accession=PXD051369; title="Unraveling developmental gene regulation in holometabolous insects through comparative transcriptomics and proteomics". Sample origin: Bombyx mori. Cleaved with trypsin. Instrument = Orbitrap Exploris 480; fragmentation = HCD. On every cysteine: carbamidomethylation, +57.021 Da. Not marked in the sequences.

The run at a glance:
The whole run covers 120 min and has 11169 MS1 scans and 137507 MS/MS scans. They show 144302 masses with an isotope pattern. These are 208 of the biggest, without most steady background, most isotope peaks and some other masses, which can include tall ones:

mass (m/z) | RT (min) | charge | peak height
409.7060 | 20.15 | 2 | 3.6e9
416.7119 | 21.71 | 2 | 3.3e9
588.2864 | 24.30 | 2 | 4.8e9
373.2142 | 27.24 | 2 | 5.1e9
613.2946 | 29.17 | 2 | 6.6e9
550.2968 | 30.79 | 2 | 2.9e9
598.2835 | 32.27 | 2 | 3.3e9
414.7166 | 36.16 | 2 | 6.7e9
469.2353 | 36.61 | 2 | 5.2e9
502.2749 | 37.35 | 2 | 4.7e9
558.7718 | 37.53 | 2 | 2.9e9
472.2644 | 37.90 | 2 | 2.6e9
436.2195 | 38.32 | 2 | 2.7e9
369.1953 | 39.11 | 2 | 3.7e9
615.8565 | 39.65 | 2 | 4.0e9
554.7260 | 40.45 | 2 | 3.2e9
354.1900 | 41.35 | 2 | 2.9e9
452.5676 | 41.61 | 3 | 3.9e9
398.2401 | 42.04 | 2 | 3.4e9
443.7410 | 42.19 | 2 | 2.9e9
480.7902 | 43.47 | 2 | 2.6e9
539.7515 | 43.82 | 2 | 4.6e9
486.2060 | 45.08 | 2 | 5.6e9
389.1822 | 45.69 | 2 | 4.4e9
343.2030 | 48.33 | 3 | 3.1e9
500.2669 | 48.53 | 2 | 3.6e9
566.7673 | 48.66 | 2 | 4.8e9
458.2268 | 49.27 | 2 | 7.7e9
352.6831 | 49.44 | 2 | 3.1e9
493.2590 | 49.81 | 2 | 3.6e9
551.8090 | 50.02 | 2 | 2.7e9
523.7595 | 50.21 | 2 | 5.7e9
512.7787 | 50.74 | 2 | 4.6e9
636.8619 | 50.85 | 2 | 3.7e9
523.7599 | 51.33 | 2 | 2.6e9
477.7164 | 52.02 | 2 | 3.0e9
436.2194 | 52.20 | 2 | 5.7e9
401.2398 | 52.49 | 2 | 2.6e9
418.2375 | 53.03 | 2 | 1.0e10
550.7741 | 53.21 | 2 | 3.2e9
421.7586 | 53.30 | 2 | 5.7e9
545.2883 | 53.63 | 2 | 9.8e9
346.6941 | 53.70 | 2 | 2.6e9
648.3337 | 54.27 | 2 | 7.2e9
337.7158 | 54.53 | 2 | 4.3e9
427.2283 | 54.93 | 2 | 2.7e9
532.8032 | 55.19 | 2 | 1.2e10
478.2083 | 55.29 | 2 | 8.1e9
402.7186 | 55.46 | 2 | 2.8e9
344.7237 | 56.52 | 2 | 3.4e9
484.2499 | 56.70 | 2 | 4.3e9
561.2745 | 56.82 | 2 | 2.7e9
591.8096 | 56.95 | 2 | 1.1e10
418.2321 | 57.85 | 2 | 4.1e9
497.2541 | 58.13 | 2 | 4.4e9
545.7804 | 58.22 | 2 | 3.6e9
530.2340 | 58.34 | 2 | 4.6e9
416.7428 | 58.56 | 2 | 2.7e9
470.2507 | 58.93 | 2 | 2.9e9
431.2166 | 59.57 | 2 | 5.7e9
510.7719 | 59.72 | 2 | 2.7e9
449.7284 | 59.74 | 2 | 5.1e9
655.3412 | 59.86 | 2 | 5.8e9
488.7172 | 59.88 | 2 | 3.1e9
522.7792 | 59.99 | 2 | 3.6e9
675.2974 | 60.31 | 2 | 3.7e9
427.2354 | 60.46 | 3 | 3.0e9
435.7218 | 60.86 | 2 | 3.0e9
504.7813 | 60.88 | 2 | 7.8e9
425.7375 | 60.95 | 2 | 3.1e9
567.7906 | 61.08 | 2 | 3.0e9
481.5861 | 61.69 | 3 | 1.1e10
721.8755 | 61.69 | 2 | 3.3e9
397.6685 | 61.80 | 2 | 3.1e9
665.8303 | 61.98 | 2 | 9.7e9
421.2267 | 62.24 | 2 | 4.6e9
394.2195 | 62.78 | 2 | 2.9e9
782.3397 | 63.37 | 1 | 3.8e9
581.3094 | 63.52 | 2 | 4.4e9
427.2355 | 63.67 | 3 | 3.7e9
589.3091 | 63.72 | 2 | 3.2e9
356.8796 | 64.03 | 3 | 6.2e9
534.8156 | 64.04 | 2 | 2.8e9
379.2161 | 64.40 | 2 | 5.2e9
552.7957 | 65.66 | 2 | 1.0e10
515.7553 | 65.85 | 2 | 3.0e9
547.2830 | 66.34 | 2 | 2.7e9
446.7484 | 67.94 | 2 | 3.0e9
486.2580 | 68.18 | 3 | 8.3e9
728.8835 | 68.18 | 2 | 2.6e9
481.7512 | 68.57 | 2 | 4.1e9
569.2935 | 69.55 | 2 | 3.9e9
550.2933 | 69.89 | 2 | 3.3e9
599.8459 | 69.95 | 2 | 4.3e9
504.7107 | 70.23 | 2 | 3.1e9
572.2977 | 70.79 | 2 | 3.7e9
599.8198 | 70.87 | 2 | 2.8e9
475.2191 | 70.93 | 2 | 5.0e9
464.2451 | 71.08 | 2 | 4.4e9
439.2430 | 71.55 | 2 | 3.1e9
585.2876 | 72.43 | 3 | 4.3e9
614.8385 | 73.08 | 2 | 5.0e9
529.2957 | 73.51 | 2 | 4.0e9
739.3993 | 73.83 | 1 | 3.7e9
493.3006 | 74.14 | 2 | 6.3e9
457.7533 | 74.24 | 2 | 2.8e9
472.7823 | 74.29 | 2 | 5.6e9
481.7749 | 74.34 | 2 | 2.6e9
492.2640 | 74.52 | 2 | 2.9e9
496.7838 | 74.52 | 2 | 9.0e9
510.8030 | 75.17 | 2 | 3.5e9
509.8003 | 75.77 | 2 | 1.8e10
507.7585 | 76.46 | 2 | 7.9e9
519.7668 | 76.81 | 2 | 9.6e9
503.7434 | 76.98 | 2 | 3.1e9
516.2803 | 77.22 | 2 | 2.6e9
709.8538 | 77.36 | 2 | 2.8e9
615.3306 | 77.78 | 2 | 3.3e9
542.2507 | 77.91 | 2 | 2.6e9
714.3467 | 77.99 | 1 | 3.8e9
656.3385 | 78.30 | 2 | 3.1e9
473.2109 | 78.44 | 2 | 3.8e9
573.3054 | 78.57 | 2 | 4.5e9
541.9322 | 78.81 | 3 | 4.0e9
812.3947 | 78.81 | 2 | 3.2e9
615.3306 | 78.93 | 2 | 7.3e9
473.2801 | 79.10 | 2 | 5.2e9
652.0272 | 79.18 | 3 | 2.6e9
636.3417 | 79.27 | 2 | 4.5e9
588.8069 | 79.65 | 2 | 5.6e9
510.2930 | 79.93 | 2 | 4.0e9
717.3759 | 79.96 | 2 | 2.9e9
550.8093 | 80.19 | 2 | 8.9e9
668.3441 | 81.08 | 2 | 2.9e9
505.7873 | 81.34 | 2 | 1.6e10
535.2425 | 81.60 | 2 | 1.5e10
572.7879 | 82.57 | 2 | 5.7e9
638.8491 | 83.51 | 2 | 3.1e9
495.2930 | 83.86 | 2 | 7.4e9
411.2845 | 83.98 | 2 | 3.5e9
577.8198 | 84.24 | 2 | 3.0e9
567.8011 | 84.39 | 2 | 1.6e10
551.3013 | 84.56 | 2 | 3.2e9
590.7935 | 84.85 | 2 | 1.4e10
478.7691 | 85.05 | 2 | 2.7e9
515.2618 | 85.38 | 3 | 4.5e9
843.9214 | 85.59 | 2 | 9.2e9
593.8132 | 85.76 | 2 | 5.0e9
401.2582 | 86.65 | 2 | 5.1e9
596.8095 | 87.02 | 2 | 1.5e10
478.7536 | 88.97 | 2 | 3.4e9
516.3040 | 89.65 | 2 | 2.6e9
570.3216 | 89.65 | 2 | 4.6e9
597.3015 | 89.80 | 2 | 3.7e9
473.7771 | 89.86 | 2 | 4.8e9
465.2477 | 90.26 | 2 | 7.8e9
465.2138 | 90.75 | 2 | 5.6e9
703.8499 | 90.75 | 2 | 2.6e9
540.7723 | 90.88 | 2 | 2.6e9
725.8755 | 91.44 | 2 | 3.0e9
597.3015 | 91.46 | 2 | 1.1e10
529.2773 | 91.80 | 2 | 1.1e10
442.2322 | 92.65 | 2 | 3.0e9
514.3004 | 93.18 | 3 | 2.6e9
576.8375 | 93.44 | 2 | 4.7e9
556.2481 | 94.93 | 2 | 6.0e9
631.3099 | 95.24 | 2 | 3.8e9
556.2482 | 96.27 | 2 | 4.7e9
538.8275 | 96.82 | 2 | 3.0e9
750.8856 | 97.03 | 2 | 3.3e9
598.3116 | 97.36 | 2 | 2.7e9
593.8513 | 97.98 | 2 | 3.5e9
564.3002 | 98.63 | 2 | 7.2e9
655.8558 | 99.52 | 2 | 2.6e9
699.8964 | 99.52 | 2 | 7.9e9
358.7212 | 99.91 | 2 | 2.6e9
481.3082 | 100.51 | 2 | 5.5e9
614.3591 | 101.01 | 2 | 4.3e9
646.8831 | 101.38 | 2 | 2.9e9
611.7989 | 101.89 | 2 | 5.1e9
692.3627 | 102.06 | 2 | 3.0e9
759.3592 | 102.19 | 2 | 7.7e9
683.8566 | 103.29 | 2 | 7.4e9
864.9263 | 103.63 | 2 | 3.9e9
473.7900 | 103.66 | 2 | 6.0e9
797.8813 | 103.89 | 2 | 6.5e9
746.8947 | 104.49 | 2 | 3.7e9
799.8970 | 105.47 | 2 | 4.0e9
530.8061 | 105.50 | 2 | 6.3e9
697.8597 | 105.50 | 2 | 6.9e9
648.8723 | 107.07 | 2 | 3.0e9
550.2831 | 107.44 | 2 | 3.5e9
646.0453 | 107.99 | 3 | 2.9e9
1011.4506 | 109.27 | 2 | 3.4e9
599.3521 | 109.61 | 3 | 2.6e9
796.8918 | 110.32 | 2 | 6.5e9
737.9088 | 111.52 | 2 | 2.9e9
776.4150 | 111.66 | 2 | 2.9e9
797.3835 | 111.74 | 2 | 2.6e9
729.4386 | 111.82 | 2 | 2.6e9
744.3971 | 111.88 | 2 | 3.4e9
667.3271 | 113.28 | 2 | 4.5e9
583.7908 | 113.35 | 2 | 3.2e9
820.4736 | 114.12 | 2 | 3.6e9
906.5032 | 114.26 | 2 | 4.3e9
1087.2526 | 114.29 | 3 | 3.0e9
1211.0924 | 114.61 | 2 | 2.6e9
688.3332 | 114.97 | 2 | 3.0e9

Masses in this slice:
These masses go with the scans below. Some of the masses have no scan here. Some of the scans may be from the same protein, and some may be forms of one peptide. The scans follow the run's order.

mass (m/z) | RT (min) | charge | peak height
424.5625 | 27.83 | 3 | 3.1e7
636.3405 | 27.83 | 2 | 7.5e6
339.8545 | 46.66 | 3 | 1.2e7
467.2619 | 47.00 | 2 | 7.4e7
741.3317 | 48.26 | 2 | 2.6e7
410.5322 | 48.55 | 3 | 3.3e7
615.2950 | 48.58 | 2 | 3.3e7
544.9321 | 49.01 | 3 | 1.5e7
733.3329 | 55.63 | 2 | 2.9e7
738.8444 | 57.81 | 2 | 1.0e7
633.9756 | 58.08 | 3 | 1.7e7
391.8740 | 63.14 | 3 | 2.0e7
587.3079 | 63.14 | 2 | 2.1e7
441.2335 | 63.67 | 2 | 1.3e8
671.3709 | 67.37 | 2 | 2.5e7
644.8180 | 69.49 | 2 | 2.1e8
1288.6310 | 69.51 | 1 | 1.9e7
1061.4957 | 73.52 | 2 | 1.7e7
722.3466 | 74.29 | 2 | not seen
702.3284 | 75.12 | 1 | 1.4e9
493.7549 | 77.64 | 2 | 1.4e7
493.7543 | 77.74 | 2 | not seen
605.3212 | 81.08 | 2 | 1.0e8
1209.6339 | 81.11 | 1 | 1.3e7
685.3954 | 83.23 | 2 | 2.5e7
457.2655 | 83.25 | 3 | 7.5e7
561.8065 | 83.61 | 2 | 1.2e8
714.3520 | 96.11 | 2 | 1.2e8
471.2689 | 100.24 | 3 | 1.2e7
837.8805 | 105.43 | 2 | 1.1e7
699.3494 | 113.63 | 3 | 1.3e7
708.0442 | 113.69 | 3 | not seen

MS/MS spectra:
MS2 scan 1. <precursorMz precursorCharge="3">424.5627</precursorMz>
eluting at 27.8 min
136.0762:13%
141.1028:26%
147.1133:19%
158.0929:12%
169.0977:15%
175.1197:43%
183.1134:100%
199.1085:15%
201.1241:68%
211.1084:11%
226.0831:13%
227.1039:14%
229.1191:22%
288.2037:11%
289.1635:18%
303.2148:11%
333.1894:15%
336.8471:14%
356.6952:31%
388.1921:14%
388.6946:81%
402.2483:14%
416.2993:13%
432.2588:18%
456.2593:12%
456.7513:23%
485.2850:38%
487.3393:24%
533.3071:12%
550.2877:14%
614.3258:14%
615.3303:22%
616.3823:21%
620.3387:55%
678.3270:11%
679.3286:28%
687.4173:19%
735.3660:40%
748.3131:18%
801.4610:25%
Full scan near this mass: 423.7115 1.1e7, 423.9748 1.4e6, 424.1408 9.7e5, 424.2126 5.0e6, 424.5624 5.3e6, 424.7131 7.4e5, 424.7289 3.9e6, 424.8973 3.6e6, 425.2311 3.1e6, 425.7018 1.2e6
Interpretation: EVNQNAEALKR
Est. probability: 0.99
Lower-ranked matches: n/a
From: V-type proton ATPase subunit a (A0A8R2LZ09)
Ion assignments: y1-NH3 (158.0929), y1 (175.1197), a2 (201.1241), b2-H2O (211.1084), b2 (229.1191), y2 (303.2148), y3 (416.2993), y8-H2O++ (456.2593), y8-NH3++ (456.7513), y4 (487.3393), y5 (616.3823), y6 (687.4173), y7 (801.4610)

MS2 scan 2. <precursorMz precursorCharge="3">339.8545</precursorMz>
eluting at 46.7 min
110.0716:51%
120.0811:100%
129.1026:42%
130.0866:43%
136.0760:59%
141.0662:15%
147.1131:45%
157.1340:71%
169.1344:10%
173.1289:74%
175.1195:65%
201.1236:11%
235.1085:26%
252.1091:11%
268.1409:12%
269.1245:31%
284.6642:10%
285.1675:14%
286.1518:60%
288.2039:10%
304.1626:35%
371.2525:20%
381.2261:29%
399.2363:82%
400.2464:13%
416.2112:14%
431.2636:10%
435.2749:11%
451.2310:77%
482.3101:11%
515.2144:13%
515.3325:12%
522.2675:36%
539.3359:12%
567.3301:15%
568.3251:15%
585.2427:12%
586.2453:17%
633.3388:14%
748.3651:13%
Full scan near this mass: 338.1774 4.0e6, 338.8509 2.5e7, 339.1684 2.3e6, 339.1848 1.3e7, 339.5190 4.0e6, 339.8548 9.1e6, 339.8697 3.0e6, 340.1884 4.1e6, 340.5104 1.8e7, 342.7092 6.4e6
Interpretation: ERIPAFER
Est. probability: 0.99
Lower-ranked matches: n/a
From: V-type proton ATPase subunit a (A0A8R2LZ09)
Ion assignments: immonium F (120.0811), y1 (175.1195), b2-H2O (268.1409), b2-NH3 (269.1245), b2 (286.1518), y2 (304.1626), b3-H2O (381.2261), b3 (399.2363), y3 (451.2310), y4 (522.2675), b5 (567.3301)

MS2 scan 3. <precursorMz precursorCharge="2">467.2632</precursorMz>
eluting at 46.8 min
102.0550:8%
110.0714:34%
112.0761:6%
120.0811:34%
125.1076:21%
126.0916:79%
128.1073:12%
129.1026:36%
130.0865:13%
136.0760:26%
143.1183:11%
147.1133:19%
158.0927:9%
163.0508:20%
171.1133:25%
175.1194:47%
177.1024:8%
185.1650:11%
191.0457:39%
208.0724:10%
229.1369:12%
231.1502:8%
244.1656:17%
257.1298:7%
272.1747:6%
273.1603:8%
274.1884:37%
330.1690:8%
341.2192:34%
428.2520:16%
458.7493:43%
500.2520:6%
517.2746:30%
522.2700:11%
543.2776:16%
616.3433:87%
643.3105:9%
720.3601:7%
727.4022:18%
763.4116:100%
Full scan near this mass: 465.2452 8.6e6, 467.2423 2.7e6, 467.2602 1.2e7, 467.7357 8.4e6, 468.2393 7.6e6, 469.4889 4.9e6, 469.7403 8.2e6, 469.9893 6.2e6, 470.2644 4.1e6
Interpretation: [+42.0106]-KFVNEVR
Est. probability: 0.90
Lower-ranked matches: n/a
From: V-type proton ATPase subunit a (A0A8R2LZ09)
Ion assignments: immonium E (102.0550), immonium F (120.0811), a1 (143.1183), y1-NH3 (158.0927), b1 (171.1133), y1 (175.1194), y2 (274.1884), precursor-NH3++ (458.7493), y4-NH3 (500.2520), y4 (517.2746), y5 (616.3433), b5-NH3 (643.3105), y6 (763.4116)

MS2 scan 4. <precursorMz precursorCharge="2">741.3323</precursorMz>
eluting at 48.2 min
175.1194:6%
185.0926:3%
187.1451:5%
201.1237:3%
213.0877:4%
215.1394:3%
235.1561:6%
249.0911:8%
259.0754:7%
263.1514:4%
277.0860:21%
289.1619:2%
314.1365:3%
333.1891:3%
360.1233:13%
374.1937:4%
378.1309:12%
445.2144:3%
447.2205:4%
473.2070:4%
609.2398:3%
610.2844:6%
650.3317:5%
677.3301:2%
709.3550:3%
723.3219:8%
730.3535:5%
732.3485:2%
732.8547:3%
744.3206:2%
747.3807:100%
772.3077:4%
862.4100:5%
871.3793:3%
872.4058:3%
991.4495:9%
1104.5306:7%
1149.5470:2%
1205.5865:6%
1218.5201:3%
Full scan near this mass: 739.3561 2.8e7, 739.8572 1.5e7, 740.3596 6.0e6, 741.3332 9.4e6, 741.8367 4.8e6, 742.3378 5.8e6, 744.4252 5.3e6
Interpretation: M[+15.9949]ETIEDPPTYNR
Est. probability: 0.99
Lower-ranked matches: n/a
From: V-type proton ATPase subunit a (A0A8R2LZ09)
Ion assignments: y1 (175.1194), TI-CO internal (187.1451), b2-CH4SO (213.0877), TI internal (215.1394), a2 (249.0911), b2-H2O (259.0754), b2 (277.0860), y2 (289.1619), b3-CH4SO (314.1365), b3-H2O (360.1233), y6++ (374.1937), b3 (378.1309), b4-H2O (473.2070), y5 (650.3317), y6-NH3 (730.3535), y6 (747.3807), y7 (862.4100), y8 (991.4495), y9 (1104.5306), y10 (1205.5865)

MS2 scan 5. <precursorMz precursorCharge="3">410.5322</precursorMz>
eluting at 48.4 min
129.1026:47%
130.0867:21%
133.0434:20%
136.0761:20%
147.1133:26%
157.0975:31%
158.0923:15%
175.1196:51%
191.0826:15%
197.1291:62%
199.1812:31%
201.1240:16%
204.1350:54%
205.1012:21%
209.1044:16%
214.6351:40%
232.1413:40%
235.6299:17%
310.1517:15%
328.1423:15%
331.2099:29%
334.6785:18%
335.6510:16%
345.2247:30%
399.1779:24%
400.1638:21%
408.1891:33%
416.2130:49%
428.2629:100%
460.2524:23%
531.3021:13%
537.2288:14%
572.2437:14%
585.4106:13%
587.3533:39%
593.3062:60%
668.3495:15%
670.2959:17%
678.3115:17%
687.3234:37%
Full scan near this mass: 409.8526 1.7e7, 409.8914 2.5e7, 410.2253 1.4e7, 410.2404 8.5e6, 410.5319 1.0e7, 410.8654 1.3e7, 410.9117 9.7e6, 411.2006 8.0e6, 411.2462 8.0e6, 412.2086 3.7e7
Interpretation: ELTAHFDPDGK
Est. probability: 0.99
Lower-ranked matches: n/a
From: Chemosensory protein 4 (692606, Q8MMK7)
Ion assignments: y1-H2O (129.1026), y1-NH3 (130.0867), y1 (147.1133), y2 (204.1350), y7++ (408.1891), y4 (416.2130), y6 (678.3115)

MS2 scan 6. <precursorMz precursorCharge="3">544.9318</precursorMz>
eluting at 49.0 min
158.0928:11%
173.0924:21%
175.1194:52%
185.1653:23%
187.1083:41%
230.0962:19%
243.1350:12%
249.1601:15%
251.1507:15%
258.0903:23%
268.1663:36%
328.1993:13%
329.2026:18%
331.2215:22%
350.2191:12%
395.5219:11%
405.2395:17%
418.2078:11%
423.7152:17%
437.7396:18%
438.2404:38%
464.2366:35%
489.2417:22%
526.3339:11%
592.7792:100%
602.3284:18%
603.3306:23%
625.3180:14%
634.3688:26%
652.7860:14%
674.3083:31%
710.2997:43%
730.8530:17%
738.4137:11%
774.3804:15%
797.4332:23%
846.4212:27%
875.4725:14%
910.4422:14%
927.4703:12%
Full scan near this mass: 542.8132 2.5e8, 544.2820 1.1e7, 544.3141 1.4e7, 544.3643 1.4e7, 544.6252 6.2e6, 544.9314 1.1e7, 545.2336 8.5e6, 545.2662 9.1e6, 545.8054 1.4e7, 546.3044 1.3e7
Interpretation: ATLYPCPESPADRR
Est. probability: 0.90
Lower-ranked matches: n/a
From: V-type proton ATPase subunit a (A0A8R2LZ09)
Ion assignments: y1-NH3 (158.0928), b2 (173.0924), y1 (175.1194), b3-H2O (268.1663), y2 (331.2215), y8++ (464.2366), y10++ (592.7792), y11++ (674.3083), y12++ (730.8530), y8-NH3 (910.4422), y8 (927.4703)

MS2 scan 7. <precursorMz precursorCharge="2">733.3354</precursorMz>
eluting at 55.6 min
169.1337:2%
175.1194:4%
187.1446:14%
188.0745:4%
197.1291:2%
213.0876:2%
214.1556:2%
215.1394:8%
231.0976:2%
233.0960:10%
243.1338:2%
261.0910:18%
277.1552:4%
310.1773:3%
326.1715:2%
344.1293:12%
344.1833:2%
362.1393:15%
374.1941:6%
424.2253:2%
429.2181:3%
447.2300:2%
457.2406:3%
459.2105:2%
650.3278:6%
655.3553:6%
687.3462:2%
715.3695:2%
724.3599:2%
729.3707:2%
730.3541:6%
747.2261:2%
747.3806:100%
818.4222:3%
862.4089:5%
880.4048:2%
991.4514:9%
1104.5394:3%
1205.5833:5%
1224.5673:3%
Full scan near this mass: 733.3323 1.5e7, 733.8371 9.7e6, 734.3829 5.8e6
Compared with scan 4, this peptide measures about 15.99 Da lighter. Shared peaks include that scan's y1, y5, y6, y6++, y7, y8, y9 and y10. Shifted by that mass: that scan's b2 to 261.0910, b3 to 362.1393.
Interpretation: METIEDPPTYNR
Est. probability: 0.99
Lower-ranked matches: n/a
From: V-type proton ATPase subunit a (A0A8R2LZ09)
Ion assignments: y1 (175.1194), TI-CO internal (187.1446), TI-H2O internal (197.1291), DP internal (213.0876), TI internal (215.1394), ET internal (231.0976), a2 (233.0960), IE internal (243.1338), b2 (261.0910), ETI-H2O internal (326.1715), b3-H2O (344.1293), ETI internal (344.1833), b3 (362.1393), y6++ (374.1941), TIED internal (459.2105), y5 (650.3278), y6-H2O (729.3707), y6-NH3 (730.3541), y6 (747.3806), y7 (862.4089), y8 (991.4514), y9 (1104.5394), y10 (1205.5833)

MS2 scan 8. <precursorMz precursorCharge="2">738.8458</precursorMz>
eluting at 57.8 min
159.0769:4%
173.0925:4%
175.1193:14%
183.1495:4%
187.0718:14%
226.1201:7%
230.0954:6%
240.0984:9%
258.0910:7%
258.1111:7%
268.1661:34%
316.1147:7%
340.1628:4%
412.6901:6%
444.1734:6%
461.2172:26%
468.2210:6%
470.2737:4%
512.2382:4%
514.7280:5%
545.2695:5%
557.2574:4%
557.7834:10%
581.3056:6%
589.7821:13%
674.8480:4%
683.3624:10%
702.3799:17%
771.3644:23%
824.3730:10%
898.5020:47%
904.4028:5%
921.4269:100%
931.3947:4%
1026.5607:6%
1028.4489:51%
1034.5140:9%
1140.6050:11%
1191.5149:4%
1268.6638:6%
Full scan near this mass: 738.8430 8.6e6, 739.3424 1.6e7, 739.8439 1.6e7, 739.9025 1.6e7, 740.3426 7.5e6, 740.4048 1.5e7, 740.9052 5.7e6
Relative to scan 6, this peptide measures about 156.10 Da lighter. Shared peaks include that scan's b2 and y1. Moved by the same mass, divided by the ion's charge: that scan's y8 to 771.3644 (y7 here), y10++ to 514.7280 (y9++ here).
Interpretation: ATLYPCPESPADR
Est. probability: 0.99
Lower-ranked matches: n/a
From: V-type proton ATPase subunit a (A0A8R2LZ09)
Ion assignments: b2 (173.0925), y1 (175.1193), b3-H2O (268.1661), y9++ (514.7280), y5 (545.2695), y7 (771.3644), y8 (931.3947), y9 (1028.4489), y10 (1191.5149)
Likely interfering peptide: GEEQLPPCGSTFR (2+, m/z 739.34): b2 (187.0718), b3 (316.1147), b4 (444.1734), b5 (557.2574), y7 (824.3730), y8 (921.4269), y9 (1034.5140)

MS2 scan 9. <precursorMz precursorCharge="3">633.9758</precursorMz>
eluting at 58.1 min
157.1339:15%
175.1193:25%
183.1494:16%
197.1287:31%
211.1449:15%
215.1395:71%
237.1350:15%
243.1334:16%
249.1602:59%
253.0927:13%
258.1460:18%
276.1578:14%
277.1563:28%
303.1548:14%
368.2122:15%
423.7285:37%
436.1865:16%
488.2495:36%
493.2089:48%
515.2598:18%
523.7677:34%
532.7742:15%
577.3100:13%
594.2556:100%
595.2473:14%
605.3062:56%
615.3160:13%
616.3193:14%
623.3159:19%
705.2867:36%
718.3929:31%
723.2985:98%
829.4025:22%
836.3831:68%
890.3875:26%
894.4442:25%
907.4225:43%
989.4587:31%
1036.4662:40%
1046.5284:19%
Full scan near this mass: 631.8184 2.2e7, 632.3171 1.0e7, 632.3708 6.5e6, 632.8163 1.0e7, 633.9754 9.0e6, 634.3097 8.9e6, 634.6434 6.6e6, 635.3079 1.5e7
Interpretation: ELKDHLQEALETGCEK
Est. probability: 0.99
Lower-ranked matches: n/a
From: Chemosensory protein 4 (692606, Q8MMK7)
Ion assignments: a2 (215.1395), b2 (243.1334), DH internal (253.0927), y2-H2O (258.1460), y2 (276.1578), b5-H2O++ (303.1548), b7-H2O++ (423.7285), y3 (436.1865), b8-H2O++ (488.2495), y4 (493.2089), b9-H2O++ (523.7677), b9++ (532.7742), y5 (594.2556), b5-H2O (605.3062), b5 (623.3159), y6-H2O (705.2867), b6-H2O (718.3929), y6 (723.2985), y14++ (829.4025), y7 (836.3831), y8-NH3 (890.3875), y8 (907.4225), y9 (1036.4662), b9-H2O (1046.5284)

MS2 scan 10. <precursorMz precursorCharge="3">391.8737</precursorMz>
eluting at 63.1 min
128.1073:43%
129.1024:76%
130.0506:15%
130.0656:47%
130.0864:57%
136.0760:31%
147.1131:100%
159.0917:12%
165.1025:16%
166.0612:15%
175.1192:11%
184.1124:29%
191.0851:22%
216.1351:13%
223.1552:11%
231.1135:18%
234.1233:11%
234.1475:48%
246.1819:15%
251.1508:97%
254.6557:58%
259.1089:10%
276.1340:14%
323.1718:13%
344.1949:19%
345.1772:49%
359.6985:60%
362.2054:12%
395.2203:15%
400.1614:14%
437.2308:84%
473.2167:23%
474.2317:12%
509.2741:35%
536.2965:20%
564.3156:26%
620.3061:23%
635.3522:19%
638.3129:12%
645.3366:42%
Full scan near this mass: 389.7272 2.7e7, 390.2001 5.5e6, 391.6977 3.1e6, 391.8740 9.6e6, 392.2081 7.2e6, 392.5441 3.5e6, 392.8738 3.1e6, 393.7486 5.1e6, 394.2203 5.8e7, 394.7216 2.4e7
Interpretation: LHWVEFQSK
Est. probability: 0.99
Lower-ranked matches: n/a
From: V-type proton ATPase subunit a (A0A8R2LZ09)
Ion assignments: y1-H2O (129.1024), y1-NH3 (130.0864), y1 (147.1131), immonium W (159.0917), y2-H2O (216.1351), a2 (223.1552), y2 (234.1475), b2 (251.1508), FQ internal (276.1340), y3-H2O (344.1949), y3-NH3 (345.1772), y3 (362.2054), b3 (437.2308), y4 (509.2741), b4 (536.2965), y5-H2O (620.3061), y5 (638.3129)

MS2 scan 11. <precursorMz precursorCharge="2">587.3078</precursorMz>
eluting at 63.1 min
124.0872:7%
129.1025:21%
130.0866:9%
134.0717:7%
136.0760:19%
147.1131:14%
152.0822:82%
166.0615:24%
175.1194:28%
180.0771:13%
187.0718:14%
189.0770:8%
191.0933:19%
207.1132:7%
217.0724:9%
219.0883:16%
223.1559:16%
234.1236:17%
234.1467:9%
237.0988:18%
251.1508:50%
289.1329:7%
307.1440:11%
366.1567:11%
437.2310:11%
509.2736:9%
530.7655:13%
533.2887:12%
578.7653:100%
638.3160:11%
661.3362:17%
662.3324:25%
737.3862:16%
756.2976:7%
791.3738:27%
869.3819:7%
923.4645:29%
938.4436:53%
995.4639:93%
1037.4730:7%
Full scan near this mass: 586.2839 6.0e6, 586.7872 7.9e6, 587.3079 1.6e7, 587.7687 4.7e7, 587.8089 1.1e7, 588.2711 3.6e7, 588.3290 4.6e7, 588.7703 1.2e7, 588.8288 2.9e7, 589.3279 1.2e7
The same neutral mass as scan 10, in a different charge state and at about the same time. Shared peaks include scan 10's b2, b3, y1, y2, y4 and y5.
Interpretation: LHWVEFQSK
Est. probability: 0.99
Lower-ranked matches: n/a
From: V-type proton ATPase subunit a (A0A8R2LZ09)
Ion assignments: y1-H2O (129.1025), y1-NH3 (130.0866), y1 (147.1131), a2 (223.1559), y2 (234.1467), b2 (251.1508), b3 (437.2310), y4 (509.2736), y8++ (530.7655), y5 (638.3160), y6 (737.3862), y7 (923.4645)

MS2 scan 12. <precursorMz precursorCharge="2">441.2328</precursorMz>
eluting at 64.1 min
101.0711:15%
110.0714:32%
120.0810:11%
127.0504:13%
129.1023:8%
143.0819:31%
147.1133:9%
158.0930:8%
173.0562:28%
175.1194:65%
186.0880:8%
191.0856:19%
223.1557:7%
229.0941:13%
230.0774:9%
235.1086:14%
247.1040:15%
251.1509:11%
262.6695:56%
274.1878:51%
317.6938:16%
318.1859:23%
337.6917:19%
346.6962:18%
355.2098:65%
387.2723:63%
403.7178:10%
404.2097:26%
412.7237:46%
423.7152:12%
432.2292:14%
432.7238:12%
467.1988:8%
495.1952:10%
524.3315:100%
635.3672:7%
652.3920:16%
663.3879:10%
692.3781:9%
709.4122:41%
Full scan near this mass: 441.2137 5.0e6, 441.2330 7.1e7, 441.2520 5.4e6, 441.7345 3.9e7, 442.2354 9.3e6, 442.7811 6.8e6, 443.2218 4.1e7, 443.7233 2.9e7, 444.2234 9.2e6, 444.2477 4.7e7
Interpretation: SMNFAALK
Est. probability: 0.35
Lower-ranked matches: FSSGDLVR isolated at M+1 (0.10)
From: mRNA-decapping enzyme C-terminal domain-containing protein (A0A8R1WIW8), if the peptide is right
Ion assignments, taking the likeliest candidate: immonium F (120.0810), y1-H2O (129.1023), y1 (147.1133), a2 (191.0856), precursor-H2O++ (432.2292), precursor-NH3++ (432.7238), y6 (663.3879)

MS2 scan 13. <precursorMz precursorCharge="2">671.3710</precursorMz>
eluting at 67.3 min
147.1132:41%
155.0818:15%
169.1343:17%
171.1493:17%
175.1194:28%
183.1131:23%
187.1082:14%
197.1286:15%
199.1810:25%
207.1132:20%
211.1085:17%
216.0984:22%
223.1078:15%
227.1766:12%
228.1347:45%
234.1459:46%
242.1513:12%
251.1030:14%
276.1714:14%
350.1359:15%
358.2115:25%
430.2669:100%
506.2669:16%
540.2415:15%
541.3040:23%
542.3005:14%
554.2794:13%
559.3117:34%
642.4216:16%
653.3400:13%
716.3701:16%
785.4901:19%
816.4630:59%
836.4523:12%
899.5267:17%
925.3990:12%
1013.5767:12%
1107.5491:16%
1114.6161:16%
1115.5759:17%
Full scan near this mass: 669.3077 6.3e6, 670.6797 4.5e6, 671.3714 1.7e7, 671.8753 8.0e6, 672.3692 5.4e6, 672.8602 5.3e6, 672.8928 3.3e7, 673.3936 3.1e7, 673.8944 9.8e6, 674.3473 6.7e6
Interpretation: LNTNNLIEPVSK
Est. probability: 0.99
Lower-ranked matches: n/a
From: mRNA-decapping enzyme C-terminal domain-containing protein (A0A8R1WIW8)
Ion assignments: y1 (147.1132), PV-CO internal (169.1343), VS internal (187.1082), PV internal (197.1286), LI-CO internal (199.1810), b2-NH3 (211.1085), NT internal (216.0984), LI internal (227.1766), b2 (228.1347), y2 (234.1459), y4 (430.2669), b5-NH3 (540.2415), y5-H2O (541.3040), y5 (559.3117), b6-NH3 (653.3400), y7 (785.4901), y8 (899.5267), y9 (1013.5767), y10 (1114.6161)

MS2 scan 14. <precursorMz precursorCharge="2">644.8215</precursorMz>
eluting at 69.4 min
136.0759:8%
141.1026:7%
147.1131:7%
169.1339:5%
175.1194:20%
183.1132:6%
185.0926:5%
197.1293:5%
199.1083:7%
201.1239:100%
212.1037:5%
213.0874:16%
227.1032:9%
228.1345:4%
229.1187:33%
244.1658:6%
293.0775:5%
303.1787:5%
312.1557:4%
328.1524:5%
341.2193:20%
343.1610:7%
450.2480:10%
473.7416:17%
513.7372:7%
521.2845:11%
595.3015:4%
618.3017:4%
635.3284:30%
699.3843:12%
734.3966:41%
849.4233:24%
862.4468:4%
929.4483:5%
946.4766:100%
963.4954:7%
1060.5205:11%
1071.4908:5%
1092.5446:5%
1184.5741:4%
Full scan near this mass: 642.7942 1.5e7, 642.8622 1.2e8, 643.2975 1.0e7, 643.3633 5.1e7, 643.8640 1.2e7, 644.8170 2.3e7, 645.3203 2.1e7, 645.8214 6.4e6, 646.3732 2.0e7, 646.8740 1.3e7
Interpretation: DLNPDVNAFQR
Est. probability: 0.99
Lower-ranked matches: n/a
From: V-type proton ATPase subunit a (A0A8R2LZ09)
Ion assignments: y1 (175.1194), PD-CO internal (185.0926), a2 (201.1239), NP internal (212.1037), PD internal (213.0874), LN internal (228.1345), b2 (229.1187), y2 (303.1787), PDV internal (312.1557), b3 (343.1610), y3 (450.2480), y8++ (473.7416), y4 (521.2845), y5-NH3 (618.3017), y5 (635.3284), y6 (734.3966), y7 (849.4233), y8-NH3 (929.4483), y8 (946.4766), y9 (1060.5205)
Likely interfering peptide: VPETYPFNPPK (2+, m/z 644.83): y1 (147.1131), b2 (197.1293), y2 (244.1658), y3 (341.2193), y6 (699.3843), y7 (862.4468), y8 (963.4954), y9 (1092.5446)

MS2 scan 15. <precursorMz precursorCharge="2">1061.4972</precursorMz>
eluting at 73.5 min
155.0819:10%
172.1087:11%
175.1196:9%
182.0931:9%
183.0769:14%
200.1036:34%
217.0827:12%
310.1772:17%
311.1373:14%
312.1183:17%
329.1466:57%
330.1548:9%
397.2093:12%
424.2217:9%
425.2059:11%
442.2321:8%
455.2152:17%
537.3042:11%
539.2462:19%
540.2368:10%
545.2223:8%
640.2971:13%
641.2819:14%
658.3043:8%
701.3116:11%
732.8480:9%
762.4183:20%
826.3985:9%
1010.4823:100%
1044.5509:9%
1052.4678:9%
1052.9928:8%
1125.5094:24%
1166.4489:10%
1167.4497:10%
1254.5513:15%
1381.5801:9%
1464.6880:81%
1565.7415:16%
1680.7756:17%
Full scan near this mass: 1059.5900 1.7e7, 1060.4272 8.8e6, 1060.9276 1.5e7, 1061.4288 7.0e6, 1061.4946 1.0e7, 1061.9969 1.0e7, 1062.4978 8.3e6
Interpretation: QAEIDTPLEDPSSSDQVYK
Est. probability: 0.99
Lower-ranked matches: n/a
From: V-type proton ATPase subunit a (A0A8R2LZ09)
Ion assignments: a2 (172.1087), b2-H2O (182.0931), b2-NH3 (183.0769), b2 (200.1036), DT internal (217.0827), y2 (310.1772), b3-H2O (311.1373), b3-NH3 (312.1183), b3 (329.1466), b4-H2O (424.2217), b4-NH3 (425.2059), b4 (442.2321), PLED internal (455.2152), y4 (537.3042), b5-H2O (539.2462), b5-NH3 (540.2368), b6-H2O (640.2971), b6-NH3 (641.2819), b6 (658.3043), y13++ (732.8480), y7 (826.3985), y9 (1010.4823), precursor-NH3++ (1052.9928), y10 (1125.5094), y11 (1254.5513), y13 (1464.6880), y14 (1565.7415), y15 (1680.7756)

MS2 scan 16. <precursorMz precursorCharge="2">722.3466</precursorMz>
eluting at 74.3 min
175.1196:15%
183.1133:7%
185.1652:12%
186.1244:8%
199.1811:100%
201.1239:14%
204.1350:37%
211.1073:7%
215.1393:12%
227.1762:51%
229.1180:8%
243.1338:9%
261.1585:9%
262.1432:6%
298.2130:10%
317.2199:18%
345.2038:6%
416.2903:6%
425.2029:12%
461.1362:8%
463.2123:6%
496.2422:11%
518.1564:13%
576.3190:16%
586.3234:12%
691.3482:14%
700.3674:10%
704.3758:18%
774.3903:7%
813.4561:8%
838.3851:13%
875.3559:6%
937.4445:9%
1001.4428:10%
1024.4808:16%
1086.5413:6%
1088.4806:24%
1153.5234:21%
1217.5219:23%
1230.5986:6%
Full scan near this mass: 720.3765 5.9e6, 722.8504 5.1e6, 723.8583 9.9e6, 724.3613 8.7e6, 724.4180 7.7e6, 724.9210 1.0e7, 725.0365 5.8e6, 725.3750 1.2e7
Interpretation: LLESYM[+15.9949]DCVLGK
Est. probability: 0.99
Lower-ranked matches: n/a
From: Chemosensory protein 4 (692606, Q8MMK7)
Ion assignments: y2-H2O (186.1244), a2 (199.1811), y2 (204.1350), LE-CO internal (215.1393), b2 (227.1762), LE internal (243.1338), y3 (317.2199), y4 (416.2903), y5 (576.3190), y6 (691.3482), y7-CH4SO (774.3903), y7 (838.3851), y8-CH4SO (937.4445), y8 (1001.4428), y9-CH4SO (1024.4808), y9 (1088.4806), y10-CH4SO (1153.5234), y10 (1217.5219)

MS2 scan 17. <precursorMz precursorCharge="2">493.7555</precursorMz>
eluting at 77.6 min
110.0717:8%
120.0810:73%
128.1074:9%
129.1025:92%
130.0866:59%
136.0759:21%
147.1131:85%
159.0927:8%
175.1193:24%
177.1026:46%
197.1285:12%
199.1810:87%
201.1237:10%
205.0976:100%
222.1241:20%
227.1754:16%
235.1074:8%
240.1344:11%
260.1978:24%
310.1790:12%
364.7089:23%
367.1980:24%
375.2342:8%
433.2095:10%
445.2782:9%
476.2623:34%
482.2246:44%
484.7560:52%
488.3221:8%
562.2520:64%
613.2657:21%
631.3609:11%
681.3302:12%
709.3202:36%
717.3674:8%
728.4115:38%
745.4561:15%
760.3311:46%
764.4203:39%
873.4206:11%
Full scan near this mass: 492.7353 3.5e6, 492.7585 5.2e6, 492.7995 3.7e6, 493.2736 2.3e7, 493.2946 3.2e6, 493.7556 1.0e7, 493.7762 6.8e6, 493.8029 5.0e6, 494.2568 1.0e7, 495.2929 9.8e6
Interpretation: IIFMN[+0.9840]GYK
Est. probability: 0.99
Lower-ranked matches: n/a
From: V-type proton ATPase subunit a (A0A8R2LZ09)
Ion assignments: immonium F (120.0810), y1-H2O (129.1025), y1-NH3 (130.0866), immonium Y (136.0759), y1 (147.1131), a2 (199.1810), b2 (227.1754), y2 (310.1790), y3 (367.1980), y4 (482.2246), y5 (613.2657), y6 (760.3311), y7 (873.4206)

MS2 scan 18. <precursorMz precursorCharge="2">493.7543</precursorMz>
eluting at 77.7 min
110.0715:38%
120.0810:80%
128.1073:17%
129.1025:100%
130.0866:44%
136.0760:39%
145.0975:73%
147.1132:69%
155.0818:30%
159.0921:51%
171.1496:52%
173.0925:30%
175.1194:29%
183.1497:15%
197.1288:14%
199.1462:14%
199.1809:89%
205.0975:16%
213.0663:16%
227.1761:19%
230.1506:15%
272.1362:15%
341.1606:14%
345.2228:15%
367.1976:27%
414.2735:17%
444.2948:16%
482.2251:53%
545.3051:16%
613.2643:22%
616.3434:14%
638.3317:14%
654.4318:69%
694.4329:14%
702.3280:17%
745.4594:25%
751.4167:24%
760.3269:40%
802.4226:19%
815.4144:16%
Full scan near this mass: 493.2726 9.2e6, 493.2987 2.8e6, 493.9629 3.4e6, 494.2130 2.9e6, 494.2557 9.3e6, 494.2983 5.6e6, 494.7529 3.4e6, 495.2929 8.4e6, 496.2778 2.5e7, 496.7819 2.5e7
The same precursor as scan 17 and at about the same time. Shared peaks include that scan's b2, y1, y3, y4, y5 and y6.
Interpretation: IIFMN[+0.9840]GYK
Est. probability: 0.99
Lower-ranked matches: n/a
From: V-type proton ATPase subunit a (A0A8R2LZ09)
Ion assignments: immonium F (120.0810), y1-H2O (129.1025), y1-NH3 (130.0866), immonium Y (136.0760), y1 (147.1132), a2 (199.1809), b2 (227.1761), y3 (367.1976), y4 (482.2251), y5 (613.2643), y6 (760.3269)

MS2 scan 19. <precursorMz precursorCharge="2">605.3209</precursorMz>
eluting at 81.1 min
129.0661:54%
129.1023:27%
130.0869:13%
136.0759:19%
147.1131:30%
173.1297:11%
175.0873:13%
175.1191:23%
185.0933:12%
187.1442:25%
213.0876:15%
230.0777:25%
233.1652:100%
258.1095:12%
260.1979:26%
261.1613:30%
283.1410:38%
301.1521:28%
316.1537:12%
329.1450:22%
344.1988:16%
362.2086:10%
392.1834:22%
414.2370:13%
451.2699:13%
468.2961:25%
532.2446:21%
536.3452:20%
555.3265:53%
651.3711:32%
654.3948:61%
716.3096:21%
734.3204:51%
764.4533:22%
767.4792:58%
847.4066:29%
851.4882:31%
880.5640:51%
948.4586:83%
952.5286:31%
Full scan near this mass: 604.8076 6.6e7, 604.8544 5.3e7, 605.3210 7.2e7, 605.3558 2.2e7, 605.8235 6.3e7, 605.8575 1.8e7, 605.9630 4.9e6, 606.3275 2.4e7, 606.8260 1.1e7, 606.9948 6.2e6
Interpretation: GAETSIDYLIK
Est. probability: 0.99
Lower-ranked matches: n/a
From: Chemosensory protein 4 (692606, Q8MMK7)
Ion assignments: b2 (129.0661), y1-H2O (129.1023), y1-NH3 (130.0869), immonium Y (136.0759), y1 (147.1131), b3 (258.1095), y2 (260.1979), SID internal (316.1537), IDY internal (392.1834), y4 (536.3452), y5 (651.3711), y6 (764.4533), y7 (851.4882), y8 (952.5286)

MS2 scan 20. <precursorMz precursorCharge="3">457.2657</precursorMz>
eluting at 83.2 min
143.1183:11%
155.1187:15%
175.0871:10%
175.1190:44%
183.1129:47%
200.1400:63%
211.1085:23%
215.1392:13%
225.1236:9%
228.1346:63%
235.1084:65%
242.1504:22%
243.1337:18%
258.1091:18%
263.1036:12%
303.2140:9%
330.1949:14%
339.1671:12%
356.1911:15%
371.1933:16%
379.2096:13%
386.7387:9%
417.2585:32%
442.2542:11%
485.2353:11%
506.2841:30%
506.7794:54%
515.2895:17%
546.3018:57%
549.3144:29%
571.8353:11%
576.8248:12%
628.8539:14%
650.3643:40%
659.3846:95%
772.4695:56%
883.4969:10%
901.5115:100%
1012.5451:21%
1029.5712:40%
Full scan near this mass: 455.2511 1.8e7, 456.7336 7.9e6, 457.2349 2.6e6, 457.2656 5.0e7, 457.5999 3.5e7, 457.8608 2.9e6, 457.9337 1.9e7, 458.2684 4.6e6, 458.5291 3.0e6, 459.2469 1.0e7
Interpretation: INLQEILENKR
Est. probability: 0.99
Lower-ranked matches: n/a
From: Chemosensory protein 4 (692606, Q8MMK7)
Ion assignments: y1 (175.1190), a2 (200.1400), b2-NH3 (211.1085), EI-CO internal (215.1392), EI-H2O internal (225.1236), b2 (228.1346), LQ internal (242.1504), EI internal (243.1337), QE internal (258.1091), y2 (303.2140), y5++ (330.1949), NLQ internal (356.1911), LQE internal (371.1933), y6++ (386.7387), y3 (417.2585), y7-H2O++ (442.2542), NLQE internal (485.2353), y8-H2O++ (506.2841), y8-NH3++ (506.7794), y8++ (515.2895), y4 (546.3018), y9++ (571.8353), y10++ (628.8539), y5 (659.3846), y6 (772.4695), y7-H2O (883.4969), y7 (901.5115), y8-NH3 (1012.5451), y8 (1029.5712)

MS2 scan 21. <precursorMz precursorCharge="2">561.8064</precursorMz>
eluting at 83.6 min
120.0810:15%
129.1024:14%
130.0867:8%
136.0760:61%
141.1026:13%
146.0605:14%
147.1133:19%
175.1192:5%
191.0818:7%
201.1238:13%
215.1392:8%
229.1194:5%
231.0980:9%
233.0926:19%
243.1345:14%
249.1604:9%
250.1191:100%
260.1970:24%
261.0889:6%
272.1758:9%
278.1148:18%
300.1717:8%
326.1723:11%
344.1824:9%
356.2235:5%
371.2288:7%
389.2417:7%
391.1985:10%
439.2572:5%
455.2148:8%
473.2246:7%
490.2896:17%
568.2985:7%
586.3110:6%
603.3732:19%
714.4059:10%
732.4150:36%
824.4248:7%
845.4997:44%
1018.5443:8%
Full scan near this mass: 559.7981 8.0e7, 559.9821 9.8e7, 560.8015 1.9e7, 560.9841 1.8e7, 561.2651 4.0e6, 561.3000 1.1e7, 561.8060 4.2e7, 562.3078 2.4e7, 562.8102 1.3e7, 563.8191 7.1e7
Interpretation: NYLELTELK
Est. probability: 0.99
Lower-ranked matches: n/a
From: V-type proton ATPase subunit a (A0A8R2LZ09)
Ion assignments: y1-H2O (129.1024), y1-NH3 (130.0867), immonium Y (136.0760), y1 (147.1133), LT internal (215.1392), TE internal (231.0980), LE internal (243.1345), a2 (250.1191), y2 (260.1970), b2-NH3 (261.0889), b2 (278.1148), ELT-H2O internal (326.1723), ELT internal (344.1824), y3-H2O (371.2288), y3 (389.2417), b3 (391.1985), ELTE internal (473.2246), y4 (490.2896), y5 (603.3732), y6-H2O (714.4059), y6 (732.4150), y7 (845.4997)

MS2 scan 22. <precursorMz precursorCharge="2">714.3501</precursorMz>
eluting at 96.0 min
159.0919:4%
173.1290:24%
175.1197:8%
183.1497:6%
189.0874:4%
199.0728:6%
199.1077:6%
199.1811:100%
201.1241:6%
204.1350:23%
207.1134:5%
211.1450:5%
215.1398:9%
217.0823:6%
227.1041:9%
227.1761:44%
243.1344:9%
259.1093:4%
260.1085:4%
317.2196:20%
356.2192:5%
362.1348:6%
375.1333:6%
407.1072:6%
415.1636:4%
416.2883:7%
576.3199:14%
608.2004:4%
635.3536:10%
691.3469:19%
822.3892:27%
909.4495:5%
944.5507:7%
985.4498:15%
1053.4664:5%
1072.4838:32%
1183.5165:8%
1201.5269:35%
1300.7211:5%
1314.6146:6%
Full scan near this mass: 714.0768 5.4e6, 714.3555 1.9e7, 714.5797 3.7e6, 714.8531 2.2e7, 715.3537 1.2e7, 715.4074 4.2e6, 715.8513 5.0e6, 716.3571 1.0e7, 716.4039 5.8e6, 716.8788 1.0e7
Against scan 16, the neutral mass is about 15.99 Da lighter. Shared peaks include scan 16's b2, y2, y3, y4, y5 and y6. Moved by the same mass: that scan's y7 to 822.3892, y8 to 985.4498, y9 to 1072.4838, y10 to 1201.5269.
Interpretation: LLESYMDCVLGK
Est. probability: 0.99
Lower-ranked matches: n/a
From: Chemosensory protein 4 (692606, Q8MMK7)
Ion assignments: ES-CO internal (189.0874), ES-H2O internal (199.0728), a2 (199.1811), y2 (204.1350), LE-CO internal (215.1398), ES internal (217.0823), b2 (227.1761), LE internal (243.1344), CV internal (260.1085), y3 (317.2196), b3 (356.2192), DCV internal (375.1333), MDC internal (407.1072), y4 (416.2883), y5 (576.3199), y6 (691.3469), y7 (822.3892), y8 (985.4498), y9 (1072.4838), y10-H2O (1183.5165), y10 (1201.5269), y11 (1314.6146)

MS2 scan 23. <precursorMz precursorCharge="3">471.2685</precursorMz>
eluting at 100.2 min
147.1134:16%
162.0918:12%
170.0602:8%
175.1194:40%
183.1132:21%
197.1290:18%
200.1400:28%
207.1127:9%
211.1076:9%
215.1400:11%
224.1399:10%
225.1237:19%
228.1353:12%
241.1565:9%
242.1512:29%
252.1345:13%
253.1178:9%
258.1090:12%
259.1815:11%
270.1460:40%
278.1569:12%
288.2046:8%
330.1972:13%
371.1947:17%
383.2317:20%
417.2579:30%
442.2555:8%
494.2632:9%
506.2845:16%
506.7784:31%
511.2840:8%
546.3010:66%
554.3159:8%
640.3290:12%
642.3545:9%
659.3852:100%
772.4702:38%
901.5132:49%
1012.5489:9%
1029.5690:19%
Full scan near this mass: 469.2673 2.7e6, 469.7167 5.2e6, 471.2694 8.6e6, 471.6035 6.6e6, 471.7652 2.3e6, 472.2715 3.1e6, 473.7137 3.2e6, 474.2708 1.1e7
Compared with scan 20, the neutral mass is about 42.01 Da heavier. The peaks in common include scan 20's y1, y3, y4, y5, y5++, y6, y7 and y8. Moved by the same mass: scan 20's b2 to 270.1460.
Interpretation: [+42.0106]-INLQEILENKR
Est. probability: 0.80
Lower-ranked matches: n/a
From: Chemosensory protein 4 (692606, Q8MMK7), if the peptide is right
Ion assignments: y1 (175.1194), NL-CO internal (200.1400), NL internal (228.1353), a2 (242.1512), b2-H2O (252.1345), b2-NH3 (253.1178), QE internal (258.1090), b2 (270.1460), y5++ (330.1972), LQE internal (371.1947), b3 (383.2317), y3 (417.2579), y7-H2O++ (442.2555), b4-NH3 (494.2632), y8-H2O++ (506.2845), y8-NH3++ (506.7784), b4 (511.2840), y4 (546.3010), b5 (640.3290), y5-NH3 (642.3545), y5 (659.3852), y6 (772.4702), y7 (901.5132), y8-NH3 (1012.5489), y8 (1029.5690)

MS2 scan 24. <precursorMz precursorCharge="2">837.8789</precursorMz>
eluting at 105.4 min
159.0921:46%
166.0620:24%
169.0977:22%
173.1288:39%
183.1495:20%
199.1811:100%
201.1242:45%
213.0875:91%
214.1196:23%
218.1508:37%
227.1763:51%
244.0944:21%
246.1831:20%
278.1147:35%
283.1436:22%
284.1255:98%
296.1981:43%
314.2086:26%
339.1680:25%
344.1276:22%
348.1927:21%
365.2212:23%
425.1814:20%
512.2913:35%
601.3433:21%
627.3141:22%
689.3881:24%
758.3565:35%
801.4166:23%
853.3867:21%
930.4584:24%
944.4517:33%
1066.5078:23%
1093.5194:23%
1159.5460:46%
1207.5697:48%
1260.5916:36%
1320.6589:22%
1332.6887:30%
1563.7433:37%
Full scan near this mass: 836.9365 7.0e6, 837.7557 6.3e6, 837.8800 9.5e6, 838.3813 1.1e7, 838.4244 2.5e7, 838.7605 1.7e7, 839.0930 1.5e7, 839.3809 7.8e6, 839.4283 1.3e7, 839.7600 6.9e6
Interpretation: APDMTSQSVMDFFAK
Est. probability: 0.99
Lower-ranked matches: n/a
From: mRNA-decapping enzyme C-terminal domain-containing protein (A0A8R1WIW8)
Ion assignments: b2 (169.0977), y2-NH3 (201.1242), y2 (218.1508), b3 (284.1255), PDM internal (344.1276), y3-NH3 (348.1927), y3 (365.2212), y4 (512.2913), y5 (627.3141), y6 (758.3565), y8 (944.4517), y10 (1159.5460), y11 (1260.5916)

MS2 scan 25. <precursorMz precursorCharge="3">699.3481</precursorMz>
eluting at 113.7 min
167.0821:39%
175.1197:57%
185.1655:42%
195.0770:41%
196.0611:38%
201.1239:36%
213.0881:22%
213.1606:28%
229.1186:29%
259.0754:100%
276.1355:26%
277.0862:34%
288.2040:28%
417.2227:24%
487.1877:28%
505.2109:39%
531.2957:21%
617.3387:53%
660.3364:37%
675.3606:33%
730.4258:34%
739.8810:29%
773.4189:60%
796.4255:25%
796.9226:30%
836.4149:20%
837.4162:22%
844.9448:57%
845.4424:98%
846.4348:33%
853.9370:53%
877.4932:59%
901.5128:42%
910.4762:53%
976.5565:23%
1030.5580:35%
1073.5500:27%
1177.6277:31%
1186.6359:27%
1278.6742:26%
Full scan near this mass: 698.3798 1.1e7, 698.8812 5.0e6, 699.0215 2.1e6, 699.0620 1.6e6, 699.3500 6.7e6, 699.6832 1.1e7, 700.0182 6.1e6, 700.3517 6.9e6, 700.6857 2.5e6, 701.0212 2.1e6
Interpretation: EM[+15.9949]IDLEATFEKLENELR
Est. probability: 0.99
Lower-ranked matches: n/a
From: V-type proton ATPase subunit a (A0A8R2LZ09)
Ion assignments: y1 (175.1197), ID-CO internal (201.1239), b2-CH4SO (213.0881), ID internal (229.1186), b2-H2O (259.0754), b2 (277.0862), y2 (288.2040), b4-H2O (487.1877), y4 (531.2957), y5 (660.3364), y11++ (675.3606), y12++ (739.8810), y6 (773.4189), y13++ (796.4255), y13++ iso1 (796.9226), y14++ (853.9370), y7 (901.5128), y15++ (910.4762), y8 (1030.5580), y9 (1177.6277), y10 (1278.6742)

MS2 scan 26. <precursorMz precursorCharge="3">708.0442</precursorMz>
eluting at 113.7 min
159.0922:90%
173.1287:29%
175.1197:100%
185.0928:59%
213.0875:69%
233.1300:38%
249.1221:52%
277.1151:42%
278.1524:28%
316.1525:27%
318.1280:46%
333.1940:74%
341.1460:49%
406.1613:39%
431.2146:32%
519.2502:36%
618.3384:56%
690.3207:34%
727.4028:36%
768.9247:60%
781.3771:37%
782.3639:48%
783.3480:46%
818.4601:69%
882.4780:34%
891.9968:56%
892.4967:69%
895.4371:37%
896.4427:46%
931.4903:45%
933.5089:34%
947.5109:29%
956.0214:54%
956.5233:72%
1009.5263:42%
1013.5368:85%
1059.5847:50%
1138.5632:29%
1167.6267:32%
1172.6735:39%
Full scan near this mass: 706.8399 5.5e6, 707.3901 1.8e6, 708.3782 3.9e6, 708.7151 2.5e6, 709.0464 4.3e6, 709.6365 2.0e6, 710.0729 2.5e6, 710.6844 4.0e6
Interpretation: GAETSIDYLIKNELEIWK
Est. probability: 0.90
Lower-ranked matches: n/a
From: Chemosensory protein 4 (692606, Q8MMK7)
Ion assignments: immonium W (159.0922), y2 (333.1940), b4-H2O (341.1460), y14++ (882.4780), y7 (931.4903), y8 (1059.5847), y9 (1172.6735)

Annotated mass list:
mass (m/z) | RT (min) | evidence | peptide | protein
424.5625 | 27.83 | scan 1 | EVNQNAEALKR | V-type proton ATPase subunit a (A0A8R2LZ09)
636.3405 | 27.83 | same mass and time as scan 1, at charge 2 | EVNQNAEALKR | V-type proton ATPase subunit a (A0A8R2LZ09)
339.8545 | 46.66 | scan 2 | ERIPAFER | V-type proton ATPase subunit a (A0A8R2LZ09)
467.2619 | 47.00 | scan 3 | [+42.0106]-KFVNEVR | V-type proton ATPase subunit a (A0A8R2LZ09)
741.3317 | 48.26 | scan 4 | M[+15.9949]ETIEDPPTYNR | V-type proton ATPase subunit a (A0A8R2LZ09)
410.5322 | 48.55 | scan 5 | ELTAHFDPDGK | Chemosensory protein 4 (Q8MMK7)
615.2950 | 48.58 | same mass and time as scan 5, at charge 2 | ELTAHFDPDGK | Chemosensory protein 4 (Q8MMK7)
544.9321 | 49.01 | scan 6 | ATLYPCPESPADRR | V-type proton ATPase subunit a (A0A8R2LZ09)
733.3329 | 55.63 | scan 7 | METIEDPPTYNR | V-type proton ATPase subunit a (A0A8R2LZ09)
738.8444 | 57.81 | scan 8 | ATLYPCPESPADR | V-type proton ATPase subunit a (A0A8R2LZ09)
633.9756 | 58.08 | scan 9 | ELKDHLQEALETGCEK | Chemosensory protein 4 (Q8MMK7)
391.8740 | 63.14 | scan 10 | LHWVEFQSK | V-type proton ATPase subunit a (A0A8R2LZ09)
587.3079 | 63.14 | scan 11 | LHWVEFQSK | V-type proton ATPase subunit a (A0A8R2LZ09)
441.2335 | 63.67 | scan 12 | SMNFAALK (only a guess) | mRNA-decapping enzyme C-terminal domain-containing protein (A0A8R1WIW8), if the peptide is right
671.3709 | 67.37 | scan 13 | LNTNNLIEPVSK | mRNA-decapping enzyme C-terminal domain-containing protein (A0A8R1WIW8)
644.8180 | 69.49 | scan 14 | DLNPDVNAFQR | V-type proton ATPase subunit a (A0A8R2LZ09)
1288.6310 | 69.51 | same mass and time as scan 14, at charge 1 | DLNPDVNAFQR | V-type proton ATPase subunit a (A0A8R2LZ09)
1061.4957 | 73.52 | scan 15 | QAEIDTPLEDPSSSDQVYK | V-type proton ATPase subunit a (A0A8R2LZ09)
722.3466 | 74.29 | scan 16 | LLESYM[+15.9949]DCVLGK | Chemosensory protein 4 (Q8MMK7)
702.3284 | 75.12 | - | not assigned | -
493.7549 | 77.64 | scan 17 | IIFMN[+0.9840]GYK | V-type proton ATPase subunit a (A0A8R2LZ09)
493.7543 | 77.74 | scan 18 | IIFMN[+0.9840]GYK | V-type proton ATPase subunit a (A0A8R2LZ09)
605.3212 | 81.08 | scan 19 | GAETSIDYLIK | Chemosensory protein 4 (Q8MMK7)
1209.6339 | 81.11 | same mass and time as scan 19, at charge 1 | GAETSIDYLIK | Chemosensory protein 4 (Q8MMK7)
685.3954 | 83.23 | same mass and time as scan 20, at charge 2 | INLQEILENKR | Chemosensory protein 4 (Q8MMK7)
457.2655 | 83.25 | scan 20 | INLQEILENKR | Chemosensory protein 4 (Q8MMK7)
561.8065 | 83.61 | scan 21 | NYLELTELK | V-type proton ATPase subunit a (A0A8R2LZ09)
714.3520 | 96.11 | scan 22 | LLESYMDCVLGK | Chemosensory protein 4 (Q8MMK7)
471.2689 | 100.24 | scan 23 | [+42.0106]-INLQEILENKR (uncertain) | Chemosensory protein 4 (Q8MMK7), if the peptide is right
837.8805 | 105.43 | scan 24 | APDMTSQSVMDFFAK | mRNA-decapping enzyme C-terminal domain-containing protein (A0A8R1WIW8)
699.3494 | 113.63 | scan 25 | EM[+15.9949]IDLEATFEKLENELR | V-type proton ATPase subunit a (A0A8R2LZ09)
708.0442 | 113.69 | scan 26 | GAETSIDYLIKNELEIWK | Chemosensory protein 4 (Q8MMK7)

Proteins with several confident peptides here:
- Scans 1, 2, 3, 4, 6, 7, 8, 10, 11, 14, 15, 17, 18, 21 and 25: 12 peptides of V-type proton ATPase subunit a (A0A8R2LZ09). These scans cover residues 39-56, 94-130, 181-188, 202-220, 245-258, 358-369, 527-534 and 805-813 of its 839 residues.
- Scans 5, 9, 16, 19, 20, 22 and 26: 6 peptides of Chemosensory protein 4 (692606, Q8MMK7). These scans cover residues 27-49, 58-73 and 81-109 of its 127 residues. Scan 23 may belong here too.
- Scans 13 and 24: 2 peptides of mRNA-decapping enzyme C-terminal domain-containing protein (A0A8R1WIW8). These scans cover residues 69-80 and 181-195 of its 403 residues. Scan 12 may belong here too.